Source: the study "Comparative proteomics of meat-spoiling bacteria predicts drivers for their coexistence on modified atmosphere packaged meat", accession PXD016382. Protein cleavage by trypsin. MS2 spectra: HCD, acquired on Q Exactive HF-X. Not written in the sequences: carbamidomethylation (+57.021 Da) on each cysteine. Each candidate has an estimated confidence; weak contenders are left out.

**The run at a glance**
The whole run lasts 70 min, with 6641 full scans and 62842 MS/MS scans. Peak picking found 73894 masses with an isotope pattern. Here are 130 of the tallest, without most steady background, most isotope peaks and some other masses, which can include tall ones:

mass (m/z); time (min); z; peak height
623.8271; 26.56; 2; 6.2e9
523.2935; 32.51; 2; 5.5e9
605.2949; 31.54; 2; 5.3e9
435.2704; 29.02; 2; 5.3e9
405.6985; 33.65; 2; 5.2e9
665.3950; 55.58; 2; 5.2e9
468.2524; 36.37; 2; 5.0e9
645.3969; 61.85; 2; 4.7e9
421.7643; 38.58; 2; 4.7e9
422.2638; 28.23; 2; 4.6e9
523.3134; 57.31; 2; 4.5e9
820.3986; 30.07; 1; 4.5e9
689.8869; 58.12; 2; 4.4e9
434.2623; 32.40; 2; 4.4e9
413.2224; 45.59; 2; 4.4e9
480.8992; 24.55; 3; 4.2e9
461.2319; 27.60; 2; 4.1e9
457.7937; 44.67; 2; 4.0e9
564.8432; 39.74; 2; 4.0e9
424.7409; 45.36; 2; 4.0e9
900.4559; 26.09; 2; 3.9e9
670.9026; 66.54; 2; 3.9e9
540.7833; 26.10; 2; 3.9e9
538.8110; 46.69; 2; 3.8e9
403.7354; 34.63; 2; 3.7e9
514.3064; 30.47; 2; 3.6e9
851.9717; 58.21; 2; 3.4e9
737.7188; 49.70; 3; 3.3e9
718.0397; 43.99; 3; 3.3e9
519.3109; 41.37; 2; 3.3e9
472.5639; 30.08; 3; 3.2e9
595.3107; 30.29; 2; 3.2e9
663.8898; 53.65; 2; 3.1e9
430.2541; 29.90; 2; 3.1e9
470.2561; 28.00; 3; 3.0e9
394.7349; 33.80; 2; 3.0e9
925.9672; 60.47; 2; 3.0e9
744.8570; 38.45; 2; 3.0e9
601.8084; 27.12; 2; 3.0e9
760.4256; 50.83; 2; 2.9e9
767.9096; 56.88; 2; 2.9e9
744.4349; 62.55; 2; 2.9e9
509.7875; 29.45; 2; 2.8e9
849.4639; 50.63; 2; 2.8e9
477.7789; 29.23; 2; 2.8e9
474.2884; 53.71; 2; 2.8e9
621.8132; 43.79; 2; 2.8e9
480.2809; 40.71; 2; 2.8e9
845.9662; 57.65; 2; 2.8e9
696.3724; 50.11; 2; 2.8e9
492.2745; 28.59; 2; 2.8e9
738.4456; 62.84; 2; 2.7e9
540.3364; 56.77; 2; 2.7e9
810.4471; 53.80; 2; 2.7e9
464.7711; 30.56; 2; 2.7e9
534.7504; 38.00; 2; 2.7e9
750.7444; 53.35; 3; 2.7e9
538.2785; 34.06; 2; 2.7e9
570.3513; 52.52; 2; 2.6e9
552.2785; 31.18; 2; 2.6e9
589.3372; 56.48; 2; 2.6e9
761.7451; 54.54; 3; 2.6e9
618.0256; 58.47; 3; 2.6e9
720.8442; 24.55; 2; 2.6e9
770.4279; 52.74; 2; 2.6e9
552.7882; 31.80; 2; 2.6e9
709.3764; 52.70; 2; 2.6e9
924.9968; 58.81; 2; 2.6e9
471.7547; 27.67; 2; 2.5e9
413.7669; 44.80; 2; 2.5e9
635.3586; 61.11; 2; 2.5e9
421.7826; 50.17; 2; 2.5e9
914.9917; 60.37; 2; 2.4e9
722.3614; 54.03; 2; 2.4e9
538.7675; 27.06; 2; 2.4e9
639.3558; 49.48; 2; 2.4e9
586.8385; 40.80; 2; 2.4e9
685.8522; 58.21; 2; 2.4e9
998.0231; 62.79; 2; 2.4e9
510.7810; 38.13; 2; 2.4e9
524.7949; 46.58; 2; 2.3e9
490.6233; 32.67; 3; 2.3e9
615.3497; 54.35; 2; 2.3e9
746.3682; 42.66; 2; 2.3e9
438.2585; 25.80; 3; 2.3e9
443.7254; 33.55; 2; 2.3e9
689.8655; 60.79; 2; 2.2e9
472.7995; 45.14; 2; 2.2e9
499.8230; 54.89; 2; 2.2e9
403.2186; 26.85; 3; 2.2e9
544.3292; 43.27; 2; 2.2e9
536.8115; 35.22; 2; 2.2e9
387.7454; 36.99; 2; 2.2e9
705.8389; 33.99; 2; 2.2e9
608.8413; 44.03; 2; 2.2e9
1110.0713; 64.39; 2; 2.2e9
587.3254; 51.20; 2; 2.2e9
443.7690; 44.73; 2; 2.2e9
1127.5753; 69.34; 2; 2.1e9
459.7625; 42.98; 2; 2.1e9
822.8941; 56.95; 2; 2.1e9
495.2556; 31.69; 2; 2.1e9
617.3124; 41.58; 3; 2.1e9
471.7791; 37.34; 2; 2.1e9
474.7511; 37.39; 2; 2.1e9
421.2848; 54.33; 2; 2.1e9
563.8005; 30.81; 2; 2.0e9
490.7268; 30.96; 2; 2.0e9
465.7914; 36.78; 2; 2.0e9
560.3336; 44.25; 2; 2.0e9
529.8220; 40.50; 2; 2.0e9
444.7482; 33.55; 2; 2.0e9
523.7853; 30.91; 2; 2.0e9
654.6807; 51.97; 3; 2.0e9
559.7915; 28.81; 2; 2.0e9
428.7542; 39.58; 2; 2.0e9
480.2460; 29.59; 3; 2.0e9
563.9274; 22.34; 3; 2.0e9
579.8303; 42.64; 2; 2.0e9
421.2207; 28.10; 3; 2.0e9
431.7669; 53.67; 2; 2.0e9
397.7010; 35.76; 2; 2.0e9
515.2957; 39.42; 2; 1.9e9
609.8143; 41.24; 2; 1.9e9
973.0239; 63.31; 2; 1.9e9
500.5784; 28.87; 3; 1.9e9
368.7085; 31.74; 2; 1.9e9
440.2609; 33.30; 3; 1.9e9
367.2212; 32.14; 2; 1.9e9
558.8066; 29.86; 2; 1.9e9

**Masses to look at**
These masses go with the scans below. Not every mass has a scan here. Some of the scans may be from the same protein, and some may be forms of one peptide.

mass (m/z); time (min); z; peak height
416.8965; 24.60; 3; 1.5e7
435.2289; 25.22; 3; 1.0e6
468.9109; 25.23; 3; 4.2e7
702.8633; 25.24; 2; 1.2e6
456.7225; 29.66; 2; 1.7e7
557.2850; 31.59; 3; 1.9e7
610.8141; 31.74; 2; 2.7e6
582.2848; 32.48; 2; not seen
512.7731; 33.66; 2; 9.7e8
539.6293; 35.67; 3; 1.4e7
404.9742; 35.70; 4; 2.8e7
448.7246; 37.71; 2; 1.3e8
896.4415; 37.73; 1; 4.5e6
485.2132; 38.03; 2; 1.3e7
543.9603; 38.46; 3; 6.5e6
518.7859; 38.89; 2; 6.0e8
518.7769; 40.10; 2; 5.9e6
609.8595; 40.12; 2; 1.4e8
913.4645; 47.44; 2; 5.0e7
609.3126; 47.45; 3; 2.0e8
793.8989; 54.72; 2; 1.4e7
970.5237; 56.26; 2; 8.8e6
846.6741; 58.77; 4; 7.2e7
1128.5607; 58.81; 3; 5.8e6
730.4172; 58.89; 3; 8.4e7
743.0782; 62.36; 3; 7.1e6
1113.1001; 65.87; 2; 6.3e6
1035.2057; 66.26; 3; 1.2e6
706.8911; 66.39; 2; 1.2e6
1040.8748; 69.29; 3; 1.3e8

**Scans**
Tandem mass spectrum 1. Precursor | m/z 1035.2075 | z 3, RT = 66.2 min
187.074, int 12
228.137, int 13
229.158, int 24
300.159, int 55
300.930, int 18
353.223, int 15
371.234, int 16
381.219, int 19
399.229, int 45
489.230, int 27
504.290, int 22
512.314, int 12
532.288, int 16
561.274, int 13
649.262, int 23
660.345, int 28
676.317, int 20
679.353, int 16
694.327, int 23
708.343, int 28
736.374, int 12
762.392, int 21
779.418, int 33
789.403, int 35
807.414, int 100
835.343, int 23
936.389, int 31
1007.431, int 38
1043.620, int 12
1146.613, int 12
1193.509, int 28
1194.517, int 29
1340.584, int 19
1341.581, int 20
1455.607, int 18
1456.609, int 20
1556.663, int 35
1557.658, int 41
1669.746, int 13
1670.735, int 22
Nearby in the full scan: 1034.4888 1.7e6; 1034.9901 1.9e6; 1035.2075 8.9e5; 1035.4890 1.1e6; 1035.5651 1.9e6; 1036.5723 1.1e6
Marked peaks: no ion series assigned
Top candidate: not identified

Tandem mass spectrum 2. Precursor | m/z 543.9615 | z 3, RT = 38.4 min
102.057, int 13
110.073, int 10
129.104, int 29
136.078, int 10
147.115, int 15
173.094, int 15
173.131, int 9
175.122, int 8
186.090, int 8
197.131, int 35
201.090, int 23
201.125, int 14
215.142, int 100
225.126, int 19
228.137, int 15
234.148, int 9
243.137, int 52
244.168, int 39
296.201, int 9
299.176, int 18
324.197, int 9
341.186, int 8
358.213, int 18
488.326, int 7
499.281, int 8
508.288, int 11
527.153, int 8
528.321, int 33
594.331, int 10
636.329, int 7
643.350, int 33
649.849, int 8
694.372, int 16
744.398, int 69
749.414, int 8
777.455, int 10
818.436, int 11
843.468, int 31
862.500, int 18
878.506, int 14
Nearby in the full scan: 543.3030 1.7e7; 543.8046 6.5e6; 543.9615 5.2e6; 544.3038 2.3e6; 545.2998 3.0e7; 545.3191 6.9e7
Marked peaks: [(215.142, "a2"), (243.137, "b2"), (225.126, "b2-H2O"), (694.372, "y13++"), (878.506, "y8"), (102.057, "a1"), (508.288, "y9++"), (594.331, "y11++"), (110.073, "imm(H)"), (777.455, "y7"), (499.281, "y9-H2O++"), (649.849, "y12-H2O++"), (175.122, "y1"), (488.326, "y4")]
Top candidate: ELAEATHTSTTSILR, probability 99%

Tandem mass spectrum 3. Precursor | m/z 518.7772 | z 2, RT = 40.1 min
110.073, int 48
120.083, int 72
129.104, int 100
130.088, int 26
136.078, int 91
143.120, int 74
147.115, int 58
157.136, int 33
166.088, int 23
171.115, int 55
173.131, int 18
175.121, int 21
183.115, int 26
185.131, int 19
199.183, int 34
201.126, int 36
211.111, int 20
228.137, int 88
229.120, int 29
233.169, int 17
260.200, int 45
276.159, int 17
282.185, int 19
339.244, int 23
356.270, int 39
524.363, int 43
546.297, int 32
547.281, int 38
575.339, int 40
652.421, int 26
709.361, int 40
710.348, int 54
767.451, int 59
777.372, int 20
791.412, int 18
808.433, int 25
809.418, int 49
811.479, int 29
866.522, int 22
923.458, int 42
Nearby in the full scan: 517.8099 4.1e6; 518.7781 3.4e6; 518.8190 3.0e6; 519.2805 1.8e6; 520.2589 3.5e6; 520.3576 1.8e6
Marked peaks: [(129.104, "y1-H2O"), (136.078, "imm(Y)"), (228.137, "b2"), (147.115, "y1"), (710.348, "y6"), (809.418, "y7"), (260.200, "y2"), (923.458, "y8"), (547.281, "y5"), (130.088, "y1-NH3"), (211.111, "b2-NH3"), (791.412, "y7-H2O")]
Top candidate: INVYGDN[Deamidated]LK, probability 95%

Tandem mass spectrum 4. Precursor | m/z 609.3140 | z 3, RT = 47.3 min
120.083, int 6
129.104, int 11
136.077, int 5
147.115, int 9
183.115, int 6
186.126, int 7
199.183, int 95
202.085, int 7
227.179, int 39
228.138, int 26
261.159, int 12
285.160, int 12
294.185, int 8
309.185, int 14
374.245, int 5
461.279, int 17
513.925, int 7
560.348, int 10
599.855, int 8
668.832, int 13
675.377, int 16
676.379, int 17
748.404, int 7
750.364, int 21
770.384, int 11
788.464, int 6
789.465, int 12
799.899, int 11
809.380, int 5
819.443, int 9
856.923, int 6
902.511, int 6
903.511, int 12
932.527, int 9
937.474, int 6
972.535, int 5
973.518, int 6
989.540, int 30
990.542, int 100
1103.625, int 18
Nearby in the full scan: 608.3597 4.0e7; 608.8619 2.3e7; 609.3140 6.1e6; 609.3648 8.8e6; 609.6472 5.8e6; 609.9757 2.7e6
Marked peaks: [(228.138, "b2"), (750.364, "y13++"), (668.832, "y12++"), (129.104, "y1-H2O"), (799.899, "y14++"), (147.115, "y1"), (294.185, "y2"), (120.083, "imm(F)"), (937.474, "y8"), (856.923, "y15++"), (136.077, "imm(Y)"), (809.380, "y7")]
Top candidate: INVYGDNLKDAAEEFK, probability 99%
Further peaks fit a co-eluting peptide: ILSNLDVSLNK (2+), giving b2 227.179, y2 261.159, y3 374.245, y4 461.279, y5 560.348, y6 675.377, y7 788.464, y8 902.511, y9 989.540

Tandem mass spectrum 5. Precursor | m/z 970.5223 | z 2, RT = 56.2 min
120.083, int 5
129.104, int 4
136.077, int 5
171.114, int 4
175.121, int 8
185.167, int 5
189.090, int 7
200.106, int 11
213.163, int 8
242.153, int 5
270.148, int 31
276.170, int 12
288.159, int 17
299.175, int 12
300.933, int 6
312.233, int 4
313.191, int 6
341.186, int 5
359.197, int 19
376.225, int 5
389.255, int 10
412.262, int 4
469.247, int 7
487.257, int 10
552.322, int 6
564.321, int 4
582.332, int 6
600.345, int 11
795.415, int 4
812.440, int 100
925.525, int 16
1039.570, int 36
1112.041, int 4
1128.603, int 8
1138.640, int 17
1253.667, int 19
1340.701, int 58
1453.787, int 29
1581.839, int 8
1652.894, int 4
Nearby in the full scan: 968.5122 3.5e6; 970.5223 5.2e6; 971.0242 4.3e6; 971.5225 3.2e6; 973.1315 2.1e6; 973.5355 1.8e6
Marked peaks: [(812.440, "y6"), (1340.701, "y11"), (1039.570, "y8"), (270.148, "b3-H2O"), (1453.787, "y12"), (1253.667, "y10"), (359.197, "b4"), (1138.640, "y9"), (288.159, "b3"), (925.525, "y7"), (276.170, "y2"), (299.175, "int. VAQ"), (200.106, "int. AQ"), (600.345, "b6"), (487.257, "b5"), (389.255, "y3"), (175.121, "y1"), (1128.603, "b11"), (1581.839, "y13"), (469.247, "b5-H2O"), (189.090, "b2"), (582.332, "b6-H2O"), (552.322, "y4"), (313.191, "int. AQL"), (341.186, "b4-H2O"), (242.153, "int. QL"), (136.077, "imm(Y)"), (171.114, "int. VA"), (1652.894, "y14"), (412.262, "int. VAQL"), (795.415, "y6-NH3")]
Top candidate: STVAQLSDVNIPYYITR, probability 99%

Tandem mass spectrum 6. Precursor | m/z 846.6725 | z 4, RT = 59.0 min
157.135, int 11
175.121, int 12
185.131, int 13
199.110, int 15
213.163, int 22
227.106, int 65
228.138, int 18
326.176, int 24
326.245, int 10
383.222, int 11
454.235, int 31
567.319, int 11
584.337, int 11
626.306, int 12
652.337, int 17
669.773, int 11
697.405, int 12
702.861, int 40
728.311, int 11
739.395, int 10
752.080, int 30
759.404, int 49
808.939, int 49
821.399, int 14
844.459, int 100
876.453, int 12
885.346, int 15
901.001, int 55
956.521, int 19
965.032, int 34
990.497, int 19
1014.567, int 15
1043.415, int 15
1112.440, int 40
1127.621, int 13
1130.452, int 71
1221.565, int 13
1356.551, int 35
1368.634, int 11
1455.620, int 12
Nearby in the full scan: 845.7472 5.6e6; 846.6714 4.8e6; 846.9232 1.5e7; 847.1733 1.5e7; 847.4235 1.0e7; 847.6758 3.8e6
Marked peaks: [(844.459, "y15++"), (1130.452, "b11"), (227.106, "int. PE"), (901.001, "y16++"), (759.404, "y13++"), (808.939, "y14++"), (702.861, "y12++"), (1112.440, "b11-H2O"), (1356.551, "b13"), (965.032, "y17++"), (454.235, "int. PEVQ"), (752.080, "y20+++"), (326.176, "int. PEV"), (213.163, "int. VL"), (956.521, "y17-NH3++"), (990.497, "y8"), (228.138, "int. VQ"), (652.337, "y11++"), (199.110, "int. PE-CO"), (885.346, "b8"), (1014.567, "y18++"), (1043.415, "b10"), (1127.621, "y20++"), (185.131, "int. IA"), (1455.620, "b14"), (876.453, "y7"), (626.306, "y5"), (175.121, "y1"), (728.311, "b14++"), (567.319, "int. PEVQI"), (669.773, "b13-H2O++"), (157.135, "int. IA-CO"), (383.222, "y3"), (739.395, "y6")]
Top candidate: [Gln->pyro-Glu]-QYATHEGDTGSPEVQIAVLTAEINHLNEHAR, probability 99%

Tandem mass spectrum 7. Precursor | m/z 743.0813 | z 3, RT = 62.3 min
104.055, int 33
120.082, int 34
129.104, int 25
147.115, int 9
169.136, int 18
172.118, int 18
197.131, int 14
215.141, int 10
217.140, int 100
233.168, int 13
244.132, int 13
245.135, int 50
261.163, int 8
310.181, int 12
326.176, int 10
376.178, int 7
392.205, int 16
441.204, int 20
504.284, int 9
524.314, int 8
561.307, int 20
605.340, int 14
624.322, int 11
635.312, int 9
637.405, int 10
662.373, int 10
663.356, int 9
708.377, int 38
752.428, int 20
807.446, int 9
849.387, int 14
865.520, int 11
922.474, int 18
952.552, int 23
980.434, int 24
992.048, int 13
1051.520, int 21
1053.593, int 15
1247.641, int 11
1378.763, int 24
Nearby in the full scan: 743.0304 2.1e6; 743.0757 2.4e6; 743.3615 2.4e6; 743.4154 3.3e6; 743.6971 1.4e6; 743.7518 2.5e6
Marked peaks: [(217.140, "a2"), (245.135, "b2"), (120.082, "imm(F)"), (104.055, "imm(M)"), (129.104, "y1-H2O"), (1378.763, "y12"), (952.552, "y8"), (752.428, "y6"), (392.205, "b3"), (1053.593, "y9"), (197.131, "int. LT-H2O"), (244.132, "int. DK"), (992.048, "y17++"), (233.168, "int. LF-CO"), (310.181, "y2"), (865.520, "y7"), (326.176, "int. PDL"), (637.405, "y5"), (215.141, "int. LT"), (504.284, "int. FLDK"), (147.115, "y1"), (261.163, "int. LF"), (524.314, "y4")]
Top candidate: MLFLDKTPDLTSLDLTLYK, probability 99%

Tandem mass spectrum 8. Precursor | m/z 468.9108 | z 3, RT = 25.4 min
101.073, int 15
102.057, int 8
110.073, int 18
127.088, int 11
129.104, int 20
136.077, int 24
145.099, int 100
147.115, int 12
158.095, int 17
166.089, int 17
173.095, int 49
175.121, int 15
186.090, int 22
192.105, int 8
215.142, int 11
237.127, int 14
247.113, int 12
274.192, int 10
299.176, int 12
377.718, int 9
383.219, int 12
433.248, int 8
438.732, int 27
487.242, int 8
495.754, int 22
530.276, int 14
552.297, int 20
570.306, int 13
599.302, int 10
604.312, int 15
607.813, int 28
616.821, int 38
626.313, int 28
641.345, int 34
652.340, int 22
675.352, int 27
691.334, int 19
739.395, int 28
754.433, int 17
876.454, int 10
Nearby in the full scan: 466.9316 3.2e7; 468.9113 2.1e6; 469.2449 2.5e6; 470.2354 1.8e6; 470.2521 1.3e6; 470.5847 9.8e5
Relative to scan 6, this peptide measures about 1978.95 Da lighter. Shared peaks include that scan's y1, y3, y5, y6, y7 and y11++.
Marked peaks: [(145.099, "a2"), (173.095, "b2"), (616.821, "y10++"), (607.813, "y10-H2O++"), (626.313, "y5"), (739.395, "y6"), (438.732, "y7++"), (495.754, "y8++"), (652.340, "y11++"), (552.297, "y9++"), (110.073, "imm(H)"), (158.095, "y1-NH3"), (175.121, "y1"), (383.219, "y3"), (876.454, "y7"), (102.057, "imm(E)"), (487.242, "y8-NH3++")]
Top candidate: TAEINHLNEHAR, probability 99%

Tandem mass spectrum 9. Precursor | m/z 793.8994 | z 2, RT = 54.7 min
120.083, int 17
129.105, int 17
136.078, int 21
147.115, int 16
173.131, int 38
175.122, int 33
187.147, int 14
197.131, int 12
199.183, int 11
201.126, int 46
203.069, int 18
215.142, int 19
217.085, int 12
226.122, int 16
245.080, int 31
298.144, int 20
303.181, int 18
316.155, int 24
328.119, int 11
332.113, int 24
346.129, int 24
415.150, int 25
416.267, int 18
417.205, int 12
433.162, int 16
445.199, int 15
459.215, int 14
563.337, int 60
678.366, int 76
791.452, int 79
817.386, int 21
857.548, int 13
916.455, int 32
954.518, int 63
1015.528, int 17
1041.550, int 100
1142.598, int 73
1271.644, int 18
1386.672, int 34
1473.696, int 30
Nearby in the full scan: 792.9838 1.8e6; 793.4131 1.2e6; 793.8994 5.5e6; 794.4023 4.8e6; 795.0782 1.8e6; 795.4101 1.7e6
Marked peaks: [(1041.550, "y8"), (791.452, "y6"), (678.366, "y5"), (1142.598, "y9"), (954.518, "y7"), (563.337, "y4"), (201.126, "b2"), (173.131, "a2"), (1386.672, "y11"), (175.122, "y1"), (245.080, "int. DE"), (1473.696, "y12"), (346.129, "int. DET"), (332.113, "int. SDE"), (316.155, "b3"), (136.078, "imm(Y)"), (298.144, "b3-H2O"), (416.267, "y3"), (1271.644, "y10"), (303.181, "y2"), (203.069, "int. SD"), (120.083, "imm(F)"), (433.162, "int. SDET"), (445.199, "b4"), (417.205, "a4"), (217.085, "int. DE-CO"), (328.119, "int. DET-H2O")]
Top candidate: ISDETSYIDFLQR, probability 99%

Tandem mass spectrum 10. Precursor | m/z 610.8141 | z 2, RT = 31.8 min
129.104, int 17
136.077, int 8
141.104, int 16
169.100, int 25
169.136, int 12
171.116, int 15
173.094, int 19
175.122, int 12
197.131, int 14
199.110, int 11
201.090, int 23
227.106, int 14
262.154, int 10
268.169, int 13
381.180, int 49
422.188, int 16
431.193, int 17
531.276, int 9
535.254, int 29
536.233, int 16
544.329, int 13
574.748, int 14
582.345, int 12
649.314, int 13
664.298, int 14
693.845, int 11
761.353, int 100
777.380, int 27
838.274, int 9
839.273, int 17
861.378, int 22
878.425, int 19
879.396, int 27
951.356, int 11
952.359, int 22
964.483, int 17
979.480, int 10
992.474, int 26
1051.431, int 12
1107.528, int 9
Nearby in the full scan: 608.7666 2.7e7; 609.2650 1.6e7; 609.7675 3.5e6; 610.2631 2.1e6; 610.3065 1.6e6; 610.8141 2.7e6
Marked peaks: [(777.380, "y7"), (878.425, "y8"), (536.233, "y4"), (171.116, "b2"), (649.314, "y5"), (175.122, "y1"), (979.480, "y9"), (1107.528, "y11")]
Top candidate: IGATTGALSCNR, probability 99%

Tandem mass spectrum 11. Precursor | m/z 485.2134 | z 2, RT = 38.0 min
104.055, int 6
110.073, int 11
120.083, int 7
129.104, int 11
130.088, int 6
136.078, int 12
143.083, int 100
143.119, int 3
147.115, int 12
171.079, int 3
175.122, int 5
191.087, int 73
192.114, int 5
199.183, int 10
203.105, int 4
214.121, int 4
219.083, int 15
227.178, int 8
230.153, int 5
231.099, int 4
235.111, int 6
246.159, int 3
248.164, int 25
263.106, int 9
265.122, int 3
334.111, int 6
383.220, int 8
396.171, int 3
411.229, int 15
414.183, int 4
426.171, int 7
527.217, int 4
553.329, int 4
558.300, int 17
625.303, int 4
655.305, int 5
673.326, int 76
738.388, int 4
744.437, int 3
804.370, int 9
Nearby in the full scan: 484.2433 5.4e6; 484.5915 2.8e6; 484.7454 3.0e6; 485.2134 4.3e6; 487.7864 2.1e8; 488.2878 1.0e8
Marked peaks: no ion series assigned
Top candidate: no peptide assigned

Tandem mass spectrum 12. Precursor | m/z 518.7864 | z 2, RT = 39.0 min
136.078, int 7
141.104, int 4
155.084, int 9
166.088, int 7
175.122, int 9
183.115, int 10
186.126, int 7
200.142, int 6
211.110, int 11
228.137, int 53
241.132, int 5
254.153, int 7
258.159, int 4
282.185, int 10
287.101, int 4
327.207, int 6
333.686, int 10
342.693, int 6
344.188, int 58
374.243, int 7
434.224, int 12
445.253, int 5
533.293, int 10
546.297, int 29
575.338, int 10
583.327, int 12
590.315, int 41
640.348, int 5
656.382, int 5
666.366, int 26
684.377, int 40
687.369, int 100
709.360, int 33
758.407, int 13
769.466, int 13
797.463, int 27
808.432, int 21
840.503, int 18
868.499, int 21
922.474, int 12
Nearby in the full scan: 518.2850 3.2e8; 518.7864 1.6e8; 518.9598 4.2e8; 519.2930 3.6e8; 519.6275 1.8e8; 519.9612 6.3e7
Marked peaks: [(228.137, "b2"), (709.360, "y6"), (546.297, "y5"), (808.432, "y7"), (922.474, "y8"), (211.110, "b2-NH3"), (374.243, "y3"), (136.078, "imm(Y)"), (200.142, "a2"), (327.207, "b3"), (287.101, "int. GDN")]
Top candidate: INVYGDNLK with an M+1 precursor, probability 99%

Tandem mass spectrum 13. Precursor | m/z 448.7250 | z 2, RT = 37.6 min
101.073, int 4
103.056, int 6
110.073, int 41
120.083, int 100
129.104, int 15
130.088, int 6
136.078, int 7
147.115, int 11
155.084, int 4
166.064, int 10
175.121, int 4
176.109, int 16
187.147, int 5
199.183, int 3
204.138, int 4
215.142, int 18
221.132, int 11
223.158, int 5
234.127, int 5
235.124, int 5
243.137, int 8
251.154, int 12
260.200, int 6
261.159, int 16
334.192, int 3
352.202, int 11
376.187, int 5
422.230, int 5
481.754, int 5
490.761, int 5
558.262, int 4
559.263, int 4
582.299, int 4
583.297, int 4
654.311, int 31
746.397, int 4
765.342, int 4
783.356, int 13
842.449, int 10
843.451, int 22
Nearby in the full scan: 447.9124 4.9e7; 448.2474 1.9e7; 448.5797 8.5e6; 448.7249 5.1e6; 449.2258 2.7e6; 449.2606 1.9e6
Marked peaks: [(120.083, "imm(F)"), (654.311, "y5"), (215.142, "a2"), (783.356, "y6"), (243.137, "b2"), (175.121, "y1"), (765.342, "y6-H2O")]
Top candidate: IESFMNR, probability 85%

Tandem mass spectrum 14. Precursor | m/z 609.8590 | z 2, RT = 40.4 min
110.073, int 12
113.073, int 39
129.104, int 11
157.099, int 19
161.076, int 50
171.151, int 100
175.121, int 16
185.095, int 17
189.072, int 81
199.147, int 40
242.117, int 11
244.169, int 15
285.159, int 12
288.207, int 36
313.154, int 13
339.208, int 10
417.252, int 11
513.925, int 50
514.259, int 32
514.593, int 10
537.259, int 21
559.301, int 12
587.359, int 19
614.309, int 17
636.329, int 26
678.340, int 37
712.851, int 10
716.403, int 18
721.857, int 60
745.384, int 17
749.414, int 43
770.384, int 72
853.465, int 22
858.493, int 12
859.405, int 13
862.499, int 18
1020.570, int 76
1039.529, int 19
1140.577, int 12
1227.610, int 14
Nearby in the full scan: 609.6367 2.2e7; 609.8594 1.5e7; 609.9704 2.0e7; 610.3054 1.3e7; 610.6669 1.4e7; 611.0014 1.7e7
Marked peaks: [(171.151, "a2"), (1020.570, "y10"), (749.414, "y7"), (199.147, "b2"), (636.329, "y6"), (537.259, "y5"), (862.499, "y8"), (129.104, "y1-H2O"), (339.208, "b4-H2O")]
Top candidate: VVGTIIVSSSEK, probability 90%

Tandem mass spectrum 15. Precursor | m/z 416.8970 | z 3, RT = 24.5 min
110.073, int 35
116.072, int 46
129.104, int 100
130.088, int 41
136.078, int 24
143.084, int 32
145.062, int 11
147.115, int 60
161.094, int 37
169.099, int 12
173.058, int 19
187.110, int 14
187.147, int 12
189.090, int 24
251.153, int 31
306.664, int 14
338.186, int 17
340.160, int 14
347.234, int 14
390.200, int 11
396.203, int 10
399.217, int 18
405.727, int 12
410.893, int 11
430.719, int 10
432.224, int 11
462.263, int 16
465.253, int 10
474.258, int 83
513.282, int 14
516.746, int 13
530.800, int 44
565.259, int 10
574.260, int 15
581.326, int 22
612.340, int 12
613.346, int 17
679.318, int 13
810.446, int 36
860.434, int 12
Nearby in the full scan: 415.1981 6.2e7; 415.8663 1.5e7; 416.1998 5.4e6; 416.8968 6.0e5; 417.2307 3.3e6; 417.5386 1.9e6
Marked peaks: [(129.104, "y1-H2O"), (474.258, "y8++"), (147.115, "y1"), (530.800, "y9++"), (130.088, "y1-NH3"), (161.094, "a2"), (810.446, "y7"), (110.073, "imm(H)"), (251.153, "int. LH"), (189.090, "b2"), (136.078, "imm(Y)"), (581.326, "y10++"), (462.263, "y4"), (347.234, "y3"), (405.727, "y7++"), (410.893, "precursor-H2O+++"), (465.253, "y8-H2O++")]
Top candidate: STLHGYKDTVK, probability 99%

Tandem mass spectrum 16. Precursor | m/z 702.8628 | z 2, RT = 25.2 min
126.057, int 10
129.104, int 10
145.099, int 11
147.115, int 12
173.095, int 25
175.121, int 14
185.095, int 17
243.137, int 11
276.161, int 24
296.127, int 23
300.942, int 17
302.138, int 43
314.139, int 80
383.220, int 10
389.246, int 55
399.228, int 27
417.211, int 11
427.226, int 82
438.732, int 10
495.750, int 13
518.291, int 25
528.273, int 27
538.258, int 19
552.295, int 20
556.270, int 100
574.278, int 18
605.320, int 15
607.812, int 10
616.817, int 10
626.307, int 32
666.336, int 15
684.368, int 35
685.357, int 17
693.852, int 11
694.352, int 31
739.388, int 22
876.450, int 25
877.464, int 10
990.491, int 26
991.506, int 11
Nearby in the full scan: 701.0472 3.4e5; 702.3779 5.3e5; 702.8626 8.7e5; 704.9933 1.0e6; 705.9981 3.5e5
The same neutral mass as scan 8, in a different charge state and at about the same time. The peaks in common include scan 8's y3, y5, y6, y7, y7++, y8++, y9++ and y10++.
Marked peaks: [(302.138, "b3"), (626.307, "y5"), (694.352, "precursor-NH3++"), (990.491, "y8"), (876.450, "y7"), (173.095, "b2"), (739.388, "y6"), (552.295, "y9++"), (666.336, "b6"), (175.121, "y1"), (495.750, "y8++"), (693.852, "precursor-H2O++"), (145.099, "a2"), (616.817, "y10++"), (383.220, "y3"), (607.812, "y10-H2O++"), (438.732, "y7++")]
Top candidate: TAEINHLNEHAR, probability 99%

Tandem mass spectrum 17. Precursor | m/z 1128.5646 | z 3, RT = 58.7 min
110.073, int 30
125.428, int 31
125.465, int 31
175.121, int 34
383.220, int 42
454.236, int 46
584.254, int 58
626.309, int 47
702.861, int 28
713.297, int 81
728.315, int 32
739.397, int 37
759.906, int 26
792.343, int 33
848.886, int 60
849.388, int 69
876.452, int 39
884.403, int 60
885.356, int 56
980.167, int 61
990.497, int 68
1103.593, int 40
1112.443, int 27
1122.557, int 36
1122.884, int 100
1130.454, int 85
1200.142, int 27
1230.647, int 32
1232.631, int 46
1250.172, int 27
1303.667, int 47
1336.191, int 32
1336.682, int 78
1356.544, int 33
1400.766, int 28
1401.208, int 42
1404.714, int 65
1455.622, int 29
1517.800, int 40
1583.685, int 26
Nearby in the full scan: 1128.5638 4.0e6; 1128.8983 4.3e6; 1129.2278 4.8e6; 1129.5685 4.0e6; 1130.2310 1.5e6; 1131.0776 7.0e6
The same neutral mass as scan 6, in a different charge state and at about the same time. The peaks in common include scan 6's b14++, y1, y3, y5, y6, y7, y8 and y12++.
Marked peaks: [(1122.884, "precursor-NH3+++"), (1130.454, "b11"), (713.297, "b6"), (1336.682, "y25++ iso1"), (849.388, "b16++ iso1"), (990.497, "y8"), (1404.714, "y12"), (884.403, "b17++"), (848.886, "b16++"), (584.254, "b5"), (885.356, "b8"), (626.309, "y5"), (1303.667, "y11"), (1232.631, "y10"), (454.236, "int. PEVQ"), (383.220, "y3"), (1103.593, "y9"), (1517.800, "y13"), (876.452, "y7"), (739.397, "y6"), (1122.557, "precursor-H2O+++"), (175.121, "y1"), (792.343, "b15++"), (1356.544, "b13"), (728.315, "b14++"), (1336.191, "y25++"), (110.073, "imm(H)"), (1455.622, "b14"), (702.861, "y12++"), (1112.443, "b11-H2O"), (1250.172, "y23++"), (1583.685, "b15")]
Top candidate: [Gln->pyro-Glu]-QYATHEGDTGSPEVQIAVLTAEINHLNEHAR, probability 99%

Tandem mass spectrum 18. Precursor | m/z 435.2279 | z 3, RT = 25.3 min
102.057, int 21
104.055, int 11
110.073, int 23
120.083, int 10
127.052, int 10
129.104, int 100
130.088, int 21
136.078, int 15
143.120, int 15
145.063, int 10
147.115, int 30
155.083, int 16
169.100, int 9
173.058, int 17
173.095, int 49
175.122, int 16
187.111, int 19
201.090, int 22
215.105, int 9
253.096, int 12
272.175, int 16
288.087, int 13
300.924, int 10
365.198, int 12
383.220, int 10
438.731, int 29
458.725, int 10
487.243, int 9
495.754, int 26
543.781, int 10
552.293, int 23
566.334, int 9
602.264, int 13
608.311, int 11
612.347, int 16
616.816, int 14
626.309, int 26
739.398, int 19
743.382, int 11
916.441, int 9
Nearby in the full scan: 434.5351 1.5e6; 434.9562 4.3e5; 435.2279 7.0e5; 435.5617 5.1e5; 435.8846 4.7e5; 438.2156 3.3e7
Against scan 8, this peptide measures about 101.05 Da lighter. The two peak together, so the shorter may have broken off the longer in the ion source. Shared peaks include that scan's y1, y3, y5, y6, y7++, y8++, y9++ and y10++.
Marked peaks: [(173.095, "a2"), (438.731, "y7++"), (626.309, "y5"), (495.754, "y8++"), (552.293, "y9++"), (110.073, "imm(H)"), (201.090, "b2"), (102.057, "imm(E)"), (739.398, "y6"), (175.122, "y1"), (616.816, "y10++"), (365.198, "int. INH"), (608.311, "y10-NH3++"), (543.781, "y9-NH3++"), (383.220, "y3"), (487.243, "y8-NH3++")]
Top candidate: AEINHLNEHAR, probability 99%

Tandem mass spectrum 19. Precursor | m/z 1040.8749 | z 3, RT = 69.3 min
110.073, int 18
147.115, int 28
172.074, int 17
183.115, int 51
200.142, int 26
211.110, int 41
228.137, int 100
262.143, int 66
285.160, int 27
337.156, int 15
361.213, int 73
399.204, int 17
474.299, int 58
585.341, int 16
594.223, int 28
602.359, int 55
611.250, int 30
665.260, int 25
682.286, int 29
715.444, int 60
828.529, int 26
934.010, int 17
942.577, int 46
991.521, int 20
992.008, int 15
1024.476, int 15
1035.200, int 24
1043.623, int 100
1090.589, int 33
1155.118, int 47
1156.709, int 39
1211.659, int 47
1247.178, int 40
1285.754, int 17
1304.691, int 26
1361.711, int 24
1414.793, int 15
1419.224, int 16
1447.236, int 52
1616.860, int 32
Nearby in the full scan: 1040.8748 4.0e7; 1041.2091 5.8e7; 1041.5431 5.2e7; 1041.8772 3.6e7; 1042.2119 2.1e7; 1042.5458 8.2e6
Marked peaks: [(1043.623, "y9"), (228.137, "b2"), (361.213, "y3"), (262.143, "y2"), (715.444, "y6"), (474.299, "y4"), (602.359, "y5"), (1447.236, "y26++"), (1211.659, "y21++"), (1155.118, "y20++"), (942.577, "y8"), (211.110, "b2-NH3"), (1247.178, "y22++"), (1156.709, "y10"), (1090.589, "y19++"), (1616.860, "y14"), (611.250, "b6-NH3"), (682.286, "b7-NH3"), (147.115, "y1"), (285.160, "b3"), (200.142, "a2"), (828.529, "y7"), (1304.691, "y23++"), (1361.711, "y24++"), (1035.200, "precursor-NH3+++"), (991.521, "y17++"), (110.073, "imm(H)"), (1285.754, "y11"), (172.074, "int. NG"), (399.204, "b4"), (934.010, "y16++"), (1414.793, "y12")]
Top candidate: LNGNNDALEVVDHLSDEEITNLLQIVDK, probability 99%

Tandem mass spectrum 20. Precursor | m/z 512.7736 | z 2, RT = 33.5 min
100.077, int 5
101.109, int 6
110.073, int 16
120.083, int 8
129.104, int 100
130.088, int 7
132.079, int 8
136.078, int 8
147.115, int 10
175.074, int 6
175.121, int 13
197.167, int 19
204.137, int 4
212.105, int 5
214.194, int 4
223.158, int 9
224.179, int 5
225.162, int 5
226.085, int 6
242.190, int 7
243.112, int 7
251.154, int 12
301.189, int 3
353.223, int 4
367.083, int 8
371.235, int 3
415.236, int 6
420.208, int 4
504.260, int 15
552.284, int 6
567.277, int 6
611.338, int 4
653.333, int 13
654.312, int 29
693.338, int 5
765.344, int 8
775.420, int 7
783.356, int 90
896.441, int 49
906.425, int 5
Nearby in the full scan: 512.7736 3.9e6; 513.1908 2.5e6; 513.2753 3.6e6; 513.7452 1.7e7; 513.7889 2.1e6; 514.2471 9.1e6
Against scan 13, this peptide measures about 128.10 Da heavier. The peaks in common include that scan's y1, y5 and y6. Shifted by that mass: that scan's b2 to 371.235 (b3 here).
Marked peaks: [(783.356, "y6"), (896.441, "y7"), (654.312, "y5"), (504.260, "precursor-NH3++"), (175.121, "y1"), (120.083, "imm(F)"), (765.344, "y6-H2O"), (242.190, "b2"), (101.109, "a1"), (567.277, "y4"), (225.162, "b2-NH3"), (224.179, "b2-H2O"), (420.208, "y3"), (214.194, "a2"), (353.223, "b3-H2O"), (371.235, "b3")]
Top candidate: KIESFMNR, probability 99%

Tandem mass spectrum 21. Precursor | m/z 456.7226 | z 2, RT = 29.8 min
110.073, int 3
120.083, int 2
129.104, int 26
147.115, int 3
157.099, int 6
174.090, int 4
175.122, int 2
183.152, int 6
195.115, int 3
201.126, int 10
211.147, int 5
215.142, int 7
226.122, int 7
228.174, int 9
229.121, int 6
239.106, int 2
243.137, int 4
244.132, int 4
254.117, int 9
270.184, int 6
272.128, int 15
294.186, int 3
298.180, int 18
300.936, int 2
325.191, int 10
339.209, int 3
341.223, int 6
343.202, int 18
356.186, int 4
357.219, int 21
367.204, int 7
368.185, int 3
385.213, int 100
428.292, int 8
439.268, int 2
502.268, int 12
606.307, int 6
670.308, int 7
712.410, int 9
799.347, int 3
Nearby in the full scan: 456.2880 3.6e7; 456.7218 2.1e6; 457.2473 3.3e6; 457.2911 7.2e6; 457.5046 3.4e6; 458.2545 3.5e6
Against scan 13, the neutral mass is about 16.00 Da heavier. Recurring here: that scan's b2 and y1. Shifted by that mass: that scan's y5 to 670.308, y6 to 799.347.
Marked peaks: [(215.142, "a2"), (670.308, "y5"), (243.137, "b2"), (799.347, "y6"), (175.122, "y1"), (120.083, "imm(F)")]
Top candidate: IESFM[Oxidation]NR, probability 90%

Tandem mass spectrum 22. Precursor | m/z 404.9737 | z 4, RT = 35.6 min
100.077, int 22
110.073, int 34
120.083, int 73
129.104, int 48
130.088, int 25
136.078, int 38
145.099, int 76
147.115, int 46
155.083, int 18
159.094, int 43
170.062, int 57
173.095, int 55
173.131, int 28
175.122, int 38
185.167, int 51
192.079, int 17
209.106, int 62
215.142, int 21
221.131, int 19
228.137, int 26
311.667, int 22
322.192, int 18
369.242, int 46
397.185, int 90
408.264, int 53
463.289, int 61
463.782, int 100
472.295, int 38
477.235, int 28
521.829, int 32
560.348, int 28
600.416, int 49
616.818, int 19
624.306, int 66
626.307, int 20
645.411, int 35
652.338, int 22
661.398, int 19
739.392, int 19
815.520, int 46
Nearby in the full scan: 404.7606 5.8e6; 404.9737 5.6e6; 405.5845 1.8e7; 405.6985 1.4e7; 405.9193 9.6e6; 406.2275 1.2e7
Against scan 16, this peptide measures about 212.15 Da heavier. Shared peaks include scan 16's y1, y5, y6 and y10++.
Marked peaks: [(185.167, "a2"), (175.122, "y1"), (110.073, "imm(H)"), (652.338, "y11++"), (626.307, "y5"), (616.818, "y10++"), (739.392, "y6")]
Top candidate: VLTAEINHLNEHAR, probability 90%

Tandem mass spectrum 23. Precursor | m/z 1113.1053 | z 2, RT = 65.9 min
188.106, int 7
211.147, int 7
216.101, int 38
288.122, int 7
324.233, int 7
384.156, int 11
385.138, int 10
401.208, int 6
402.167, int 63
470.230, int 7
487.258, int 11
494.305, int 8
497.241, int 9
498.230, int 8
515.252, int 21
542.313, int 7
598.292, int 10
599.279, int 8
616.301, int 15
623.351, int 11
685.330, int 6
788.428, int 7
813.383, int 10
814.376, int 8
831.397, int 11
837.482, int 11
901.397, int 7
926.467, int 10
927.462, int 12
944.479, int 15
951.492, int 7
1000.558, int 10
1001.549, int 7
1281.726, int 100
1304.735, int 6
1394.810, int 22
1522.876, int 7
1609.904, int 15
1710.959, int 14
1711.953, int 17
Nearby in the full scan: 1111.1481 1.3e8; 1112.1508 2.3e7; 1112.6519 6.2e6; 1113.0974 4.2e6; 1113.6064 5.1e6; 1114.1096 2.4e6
Marked peaks: [(1281.726, "y11"), (402.167, "b4"), (216.101, "b2"), (1394.810, "y12"), (515.252, "b5"), (1711.953, "y15 iso1"), (1609.904, "y14"), (616.301, "b6"), (944.479, "b9"), (1710.959, "y15"), (927.462, "b9-NH3"), (831.397, "b8"), (837.482, "y7"), (384.156, "b4-H2O"), (623.351, "y5"), (487.258, "a5"), (598.292, "b6-H2O"), (1000.558, "y8"), (385.138, "b4-NH3"), (813.383, "b8-H2O"), (926.467, "b9-H2O"), (497.241, "b5-H2O"), (814.376, "b8-NH3"), (494.305, "y4"), (599.279, "b6-NH3"), (498.230, "b5-NH3"), (1522.876, "y13"), (288.122, "int. TAD"), (188.106, "a2"), (211.147, "int. LP"), (401.208, "int. TADI"), (685.330, "b7-H2O")]
Top candidate: NTADITSQLPALYTIEYLAK, probability 99%

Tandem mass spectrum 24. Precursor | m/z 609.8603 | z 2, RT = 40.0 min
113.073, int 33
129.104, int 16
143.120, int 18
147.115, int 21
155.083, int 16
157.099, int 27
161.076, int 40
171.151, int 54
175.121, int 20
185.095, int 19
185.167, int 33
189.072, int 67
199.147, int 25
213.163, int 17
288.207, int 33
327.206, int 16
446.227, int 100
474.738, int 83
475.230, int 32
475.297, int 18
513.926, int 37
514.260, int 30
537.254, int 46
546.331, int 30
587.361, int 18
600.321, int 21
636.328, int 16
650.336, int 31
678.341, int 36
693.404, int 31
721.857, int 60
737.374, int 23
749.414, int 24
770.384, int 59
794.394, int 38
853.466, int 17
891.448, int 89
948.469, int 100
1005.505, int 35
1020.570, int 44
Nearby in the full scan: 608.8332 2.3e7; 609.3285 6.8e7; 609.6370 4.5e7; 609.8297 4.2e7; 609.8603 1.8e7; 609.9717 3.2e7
The same precursor as scan 14 and at about the same time. The peaks in common include that scan's b2, y5, y6, y7 and y10.
Marked peaks: [(171.151, "a2"), (537.254, "y5"), (1020.570, "y10"), (199.147, "b2"), (749.414, "y7"), (147.115, "y1"), (129.104, "y1-H2O"), (636.328, "y6")]
Top candidate: VVGTIIVSSSEK, probability 90%

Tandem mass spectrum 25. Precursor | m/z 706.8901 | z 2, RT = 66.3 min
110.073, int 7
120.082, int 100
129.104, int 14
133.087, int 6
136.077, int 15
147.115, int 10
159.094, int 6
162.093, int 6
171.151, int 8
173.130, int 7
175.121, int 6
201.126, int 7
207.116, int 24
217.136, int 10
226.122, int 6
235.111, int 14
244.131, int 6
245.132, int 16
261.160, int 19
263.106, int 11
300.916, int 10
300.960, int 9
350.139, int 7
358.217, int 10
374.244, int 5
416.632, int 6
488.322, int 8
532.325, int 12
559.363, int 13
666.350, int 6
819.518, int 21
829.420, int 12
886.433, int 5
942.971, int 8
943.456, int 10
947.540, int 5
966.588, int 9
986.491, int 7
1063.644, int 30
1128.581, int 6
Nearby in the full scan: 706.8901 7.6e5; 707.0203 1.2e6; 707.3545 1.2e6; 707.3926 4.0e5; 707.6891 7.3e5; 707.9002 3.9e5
Marked peaks: no ion series assigned
Top candidate: no peptide assigned

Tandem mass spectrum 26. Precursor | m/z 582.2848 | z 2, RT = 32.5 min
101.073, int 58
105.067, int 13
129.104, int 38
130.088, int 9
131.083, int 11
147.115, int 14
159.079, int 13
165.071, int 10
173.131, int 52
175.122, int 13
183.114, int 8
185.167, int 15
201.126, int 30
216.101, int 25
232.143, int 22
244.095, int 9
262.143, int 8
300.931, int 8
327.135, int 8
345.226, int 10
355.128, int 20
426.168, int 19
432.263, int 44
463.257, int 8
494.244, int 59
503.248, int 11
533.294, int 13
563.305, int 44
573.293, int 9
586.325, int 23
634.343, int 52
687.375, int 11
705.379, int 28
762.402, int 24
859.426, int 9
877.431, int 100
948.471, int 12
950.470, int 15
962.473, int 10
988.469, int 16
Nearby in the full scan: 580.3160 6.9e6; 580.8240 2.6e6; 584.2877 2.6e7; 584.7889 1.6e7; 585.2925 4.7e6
Marked peaks: no ion series assigned
Top candidate: no confident match

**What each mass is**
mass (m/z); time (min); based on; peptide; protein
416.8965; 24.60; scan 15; STLHGYKDTVK; YtxH domain-containing protein (A0AAW9JV24)
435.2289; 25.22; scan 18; AEINHLNEHAR; rpsO
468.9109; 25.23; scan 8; TAEINHLNEHAR; rpsO
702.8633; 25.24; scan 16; TAEINHLNEHAR; rpsO
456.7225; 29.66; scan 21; IESFM[Oxidation]NR; YtxH domain-containing protein (A0AAW9JV24)
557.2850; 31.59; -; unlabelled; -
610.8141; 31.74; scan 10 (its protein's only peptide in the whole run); IGATTGALSCNR; murQ (rests on one peptide)
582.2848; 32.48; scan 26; unlabelled; -
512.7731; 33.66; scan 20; KIESFMNR; YtxH domain-containing protein (A0AAW9JV24)
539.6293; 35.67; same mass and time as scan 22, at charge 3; VLTAEINHLNEHAR; rpsO
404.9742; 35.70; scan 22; VLTAEINHLNEHAR; rpsO
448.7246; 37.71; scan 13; IESFMNR; YtxH domain-containing protein (A0AAW9JV24)
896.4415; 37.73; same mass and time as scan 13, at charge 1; IESFMNR; YtxH domain-containing protein (A0AAW9JV24)
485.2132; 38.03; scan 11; unlabelled; -
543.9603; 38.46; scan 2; ELAEATHTSTTSILR; MurR/RpiR family transcriptional regulator (A0AAW9K598)
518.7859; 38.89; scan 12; INVYGDNLK with an M+1 precursor; YtxH domain-containing protein (A0AAW9JV24)
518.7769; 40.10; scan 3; INVYGDN[Deamidated]LK; YtxH domain-containing protein (A0AAW9JV24)
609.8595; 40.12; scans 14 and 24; VVGTIIVSSSEK; YtxH domain-containing protein (A0AAW9JV24)
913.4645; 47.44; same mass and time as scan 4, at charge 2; INVYGDNLKDAAEEFK; YtxH domain-containing protein (A0AAW9JV24)
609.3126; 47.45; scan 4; INVYGDNLKDAAEEFK; YtxH domain-containing protein (A0AAW9JV24)
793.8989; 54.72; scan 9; ISDETSYIDFLQR; MurR/RpiR family transcriptional regulator (A0AAW9K598)
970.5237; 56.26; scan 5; STVAQLSDVNIPYYITR; MurR/RpiR family transcriptional regulator (A0AAW9K598)
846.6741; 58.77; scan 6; [Gln->pyro-Glu]-QYATHEGDTGSPEVQIAVLTAEINHLNEHAR; rpsO
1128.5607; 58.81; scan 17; [Gln->pyro-Glu]-QYATHEGDTGSPEVQIAVLTAEINHLNEHAR; rpsO
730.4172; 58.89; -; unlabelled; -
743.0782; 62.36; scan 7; MLFLDKTPDLTSLDLTLYK; MurR/RpiR family transcriptional regulator (A0AAW9K598)
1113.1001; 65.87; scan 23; NTADITSQLPALYTIEYLAK; MurR/RpiR family transcriptional regulator (A0AAW9K598)
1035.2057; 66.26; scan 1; unlabelled; -
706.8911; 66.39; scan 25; unlabelled; -
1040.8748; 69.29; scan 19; LNGNNDALEVVDHLSDEEITNLLQIVDK; YtxH domain-containing protein (A0AAW9JV24)

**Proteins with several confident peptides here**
- Scans 2, 5, 7, 9 and 23: 5 peptides of MurR/RpiR family transcriptional regulator (RAK27_07065, A0AAW9K598). These scans cover residues 1-19, 35-49, 82-94, 202-218 and 222-241 of its 250 residues.
- Scans 3, 4, 12, 13, 14, 15, 19, 20, 21 and 24: 7 peptides of YtxH domain-containing protein (RAK27_12110, A0AAW9JV24). These scans cover residues 17-28, 32-39, 50-77 and 85-111 of its 116 residues.
- Scans 6, 8, 16, 17, 18 and 22: 4 peptides of Small ribosomal subunit protein uS15 (rpsO, A0AAW9K9R3). These scans cover residues 14-44 of its 89 residues.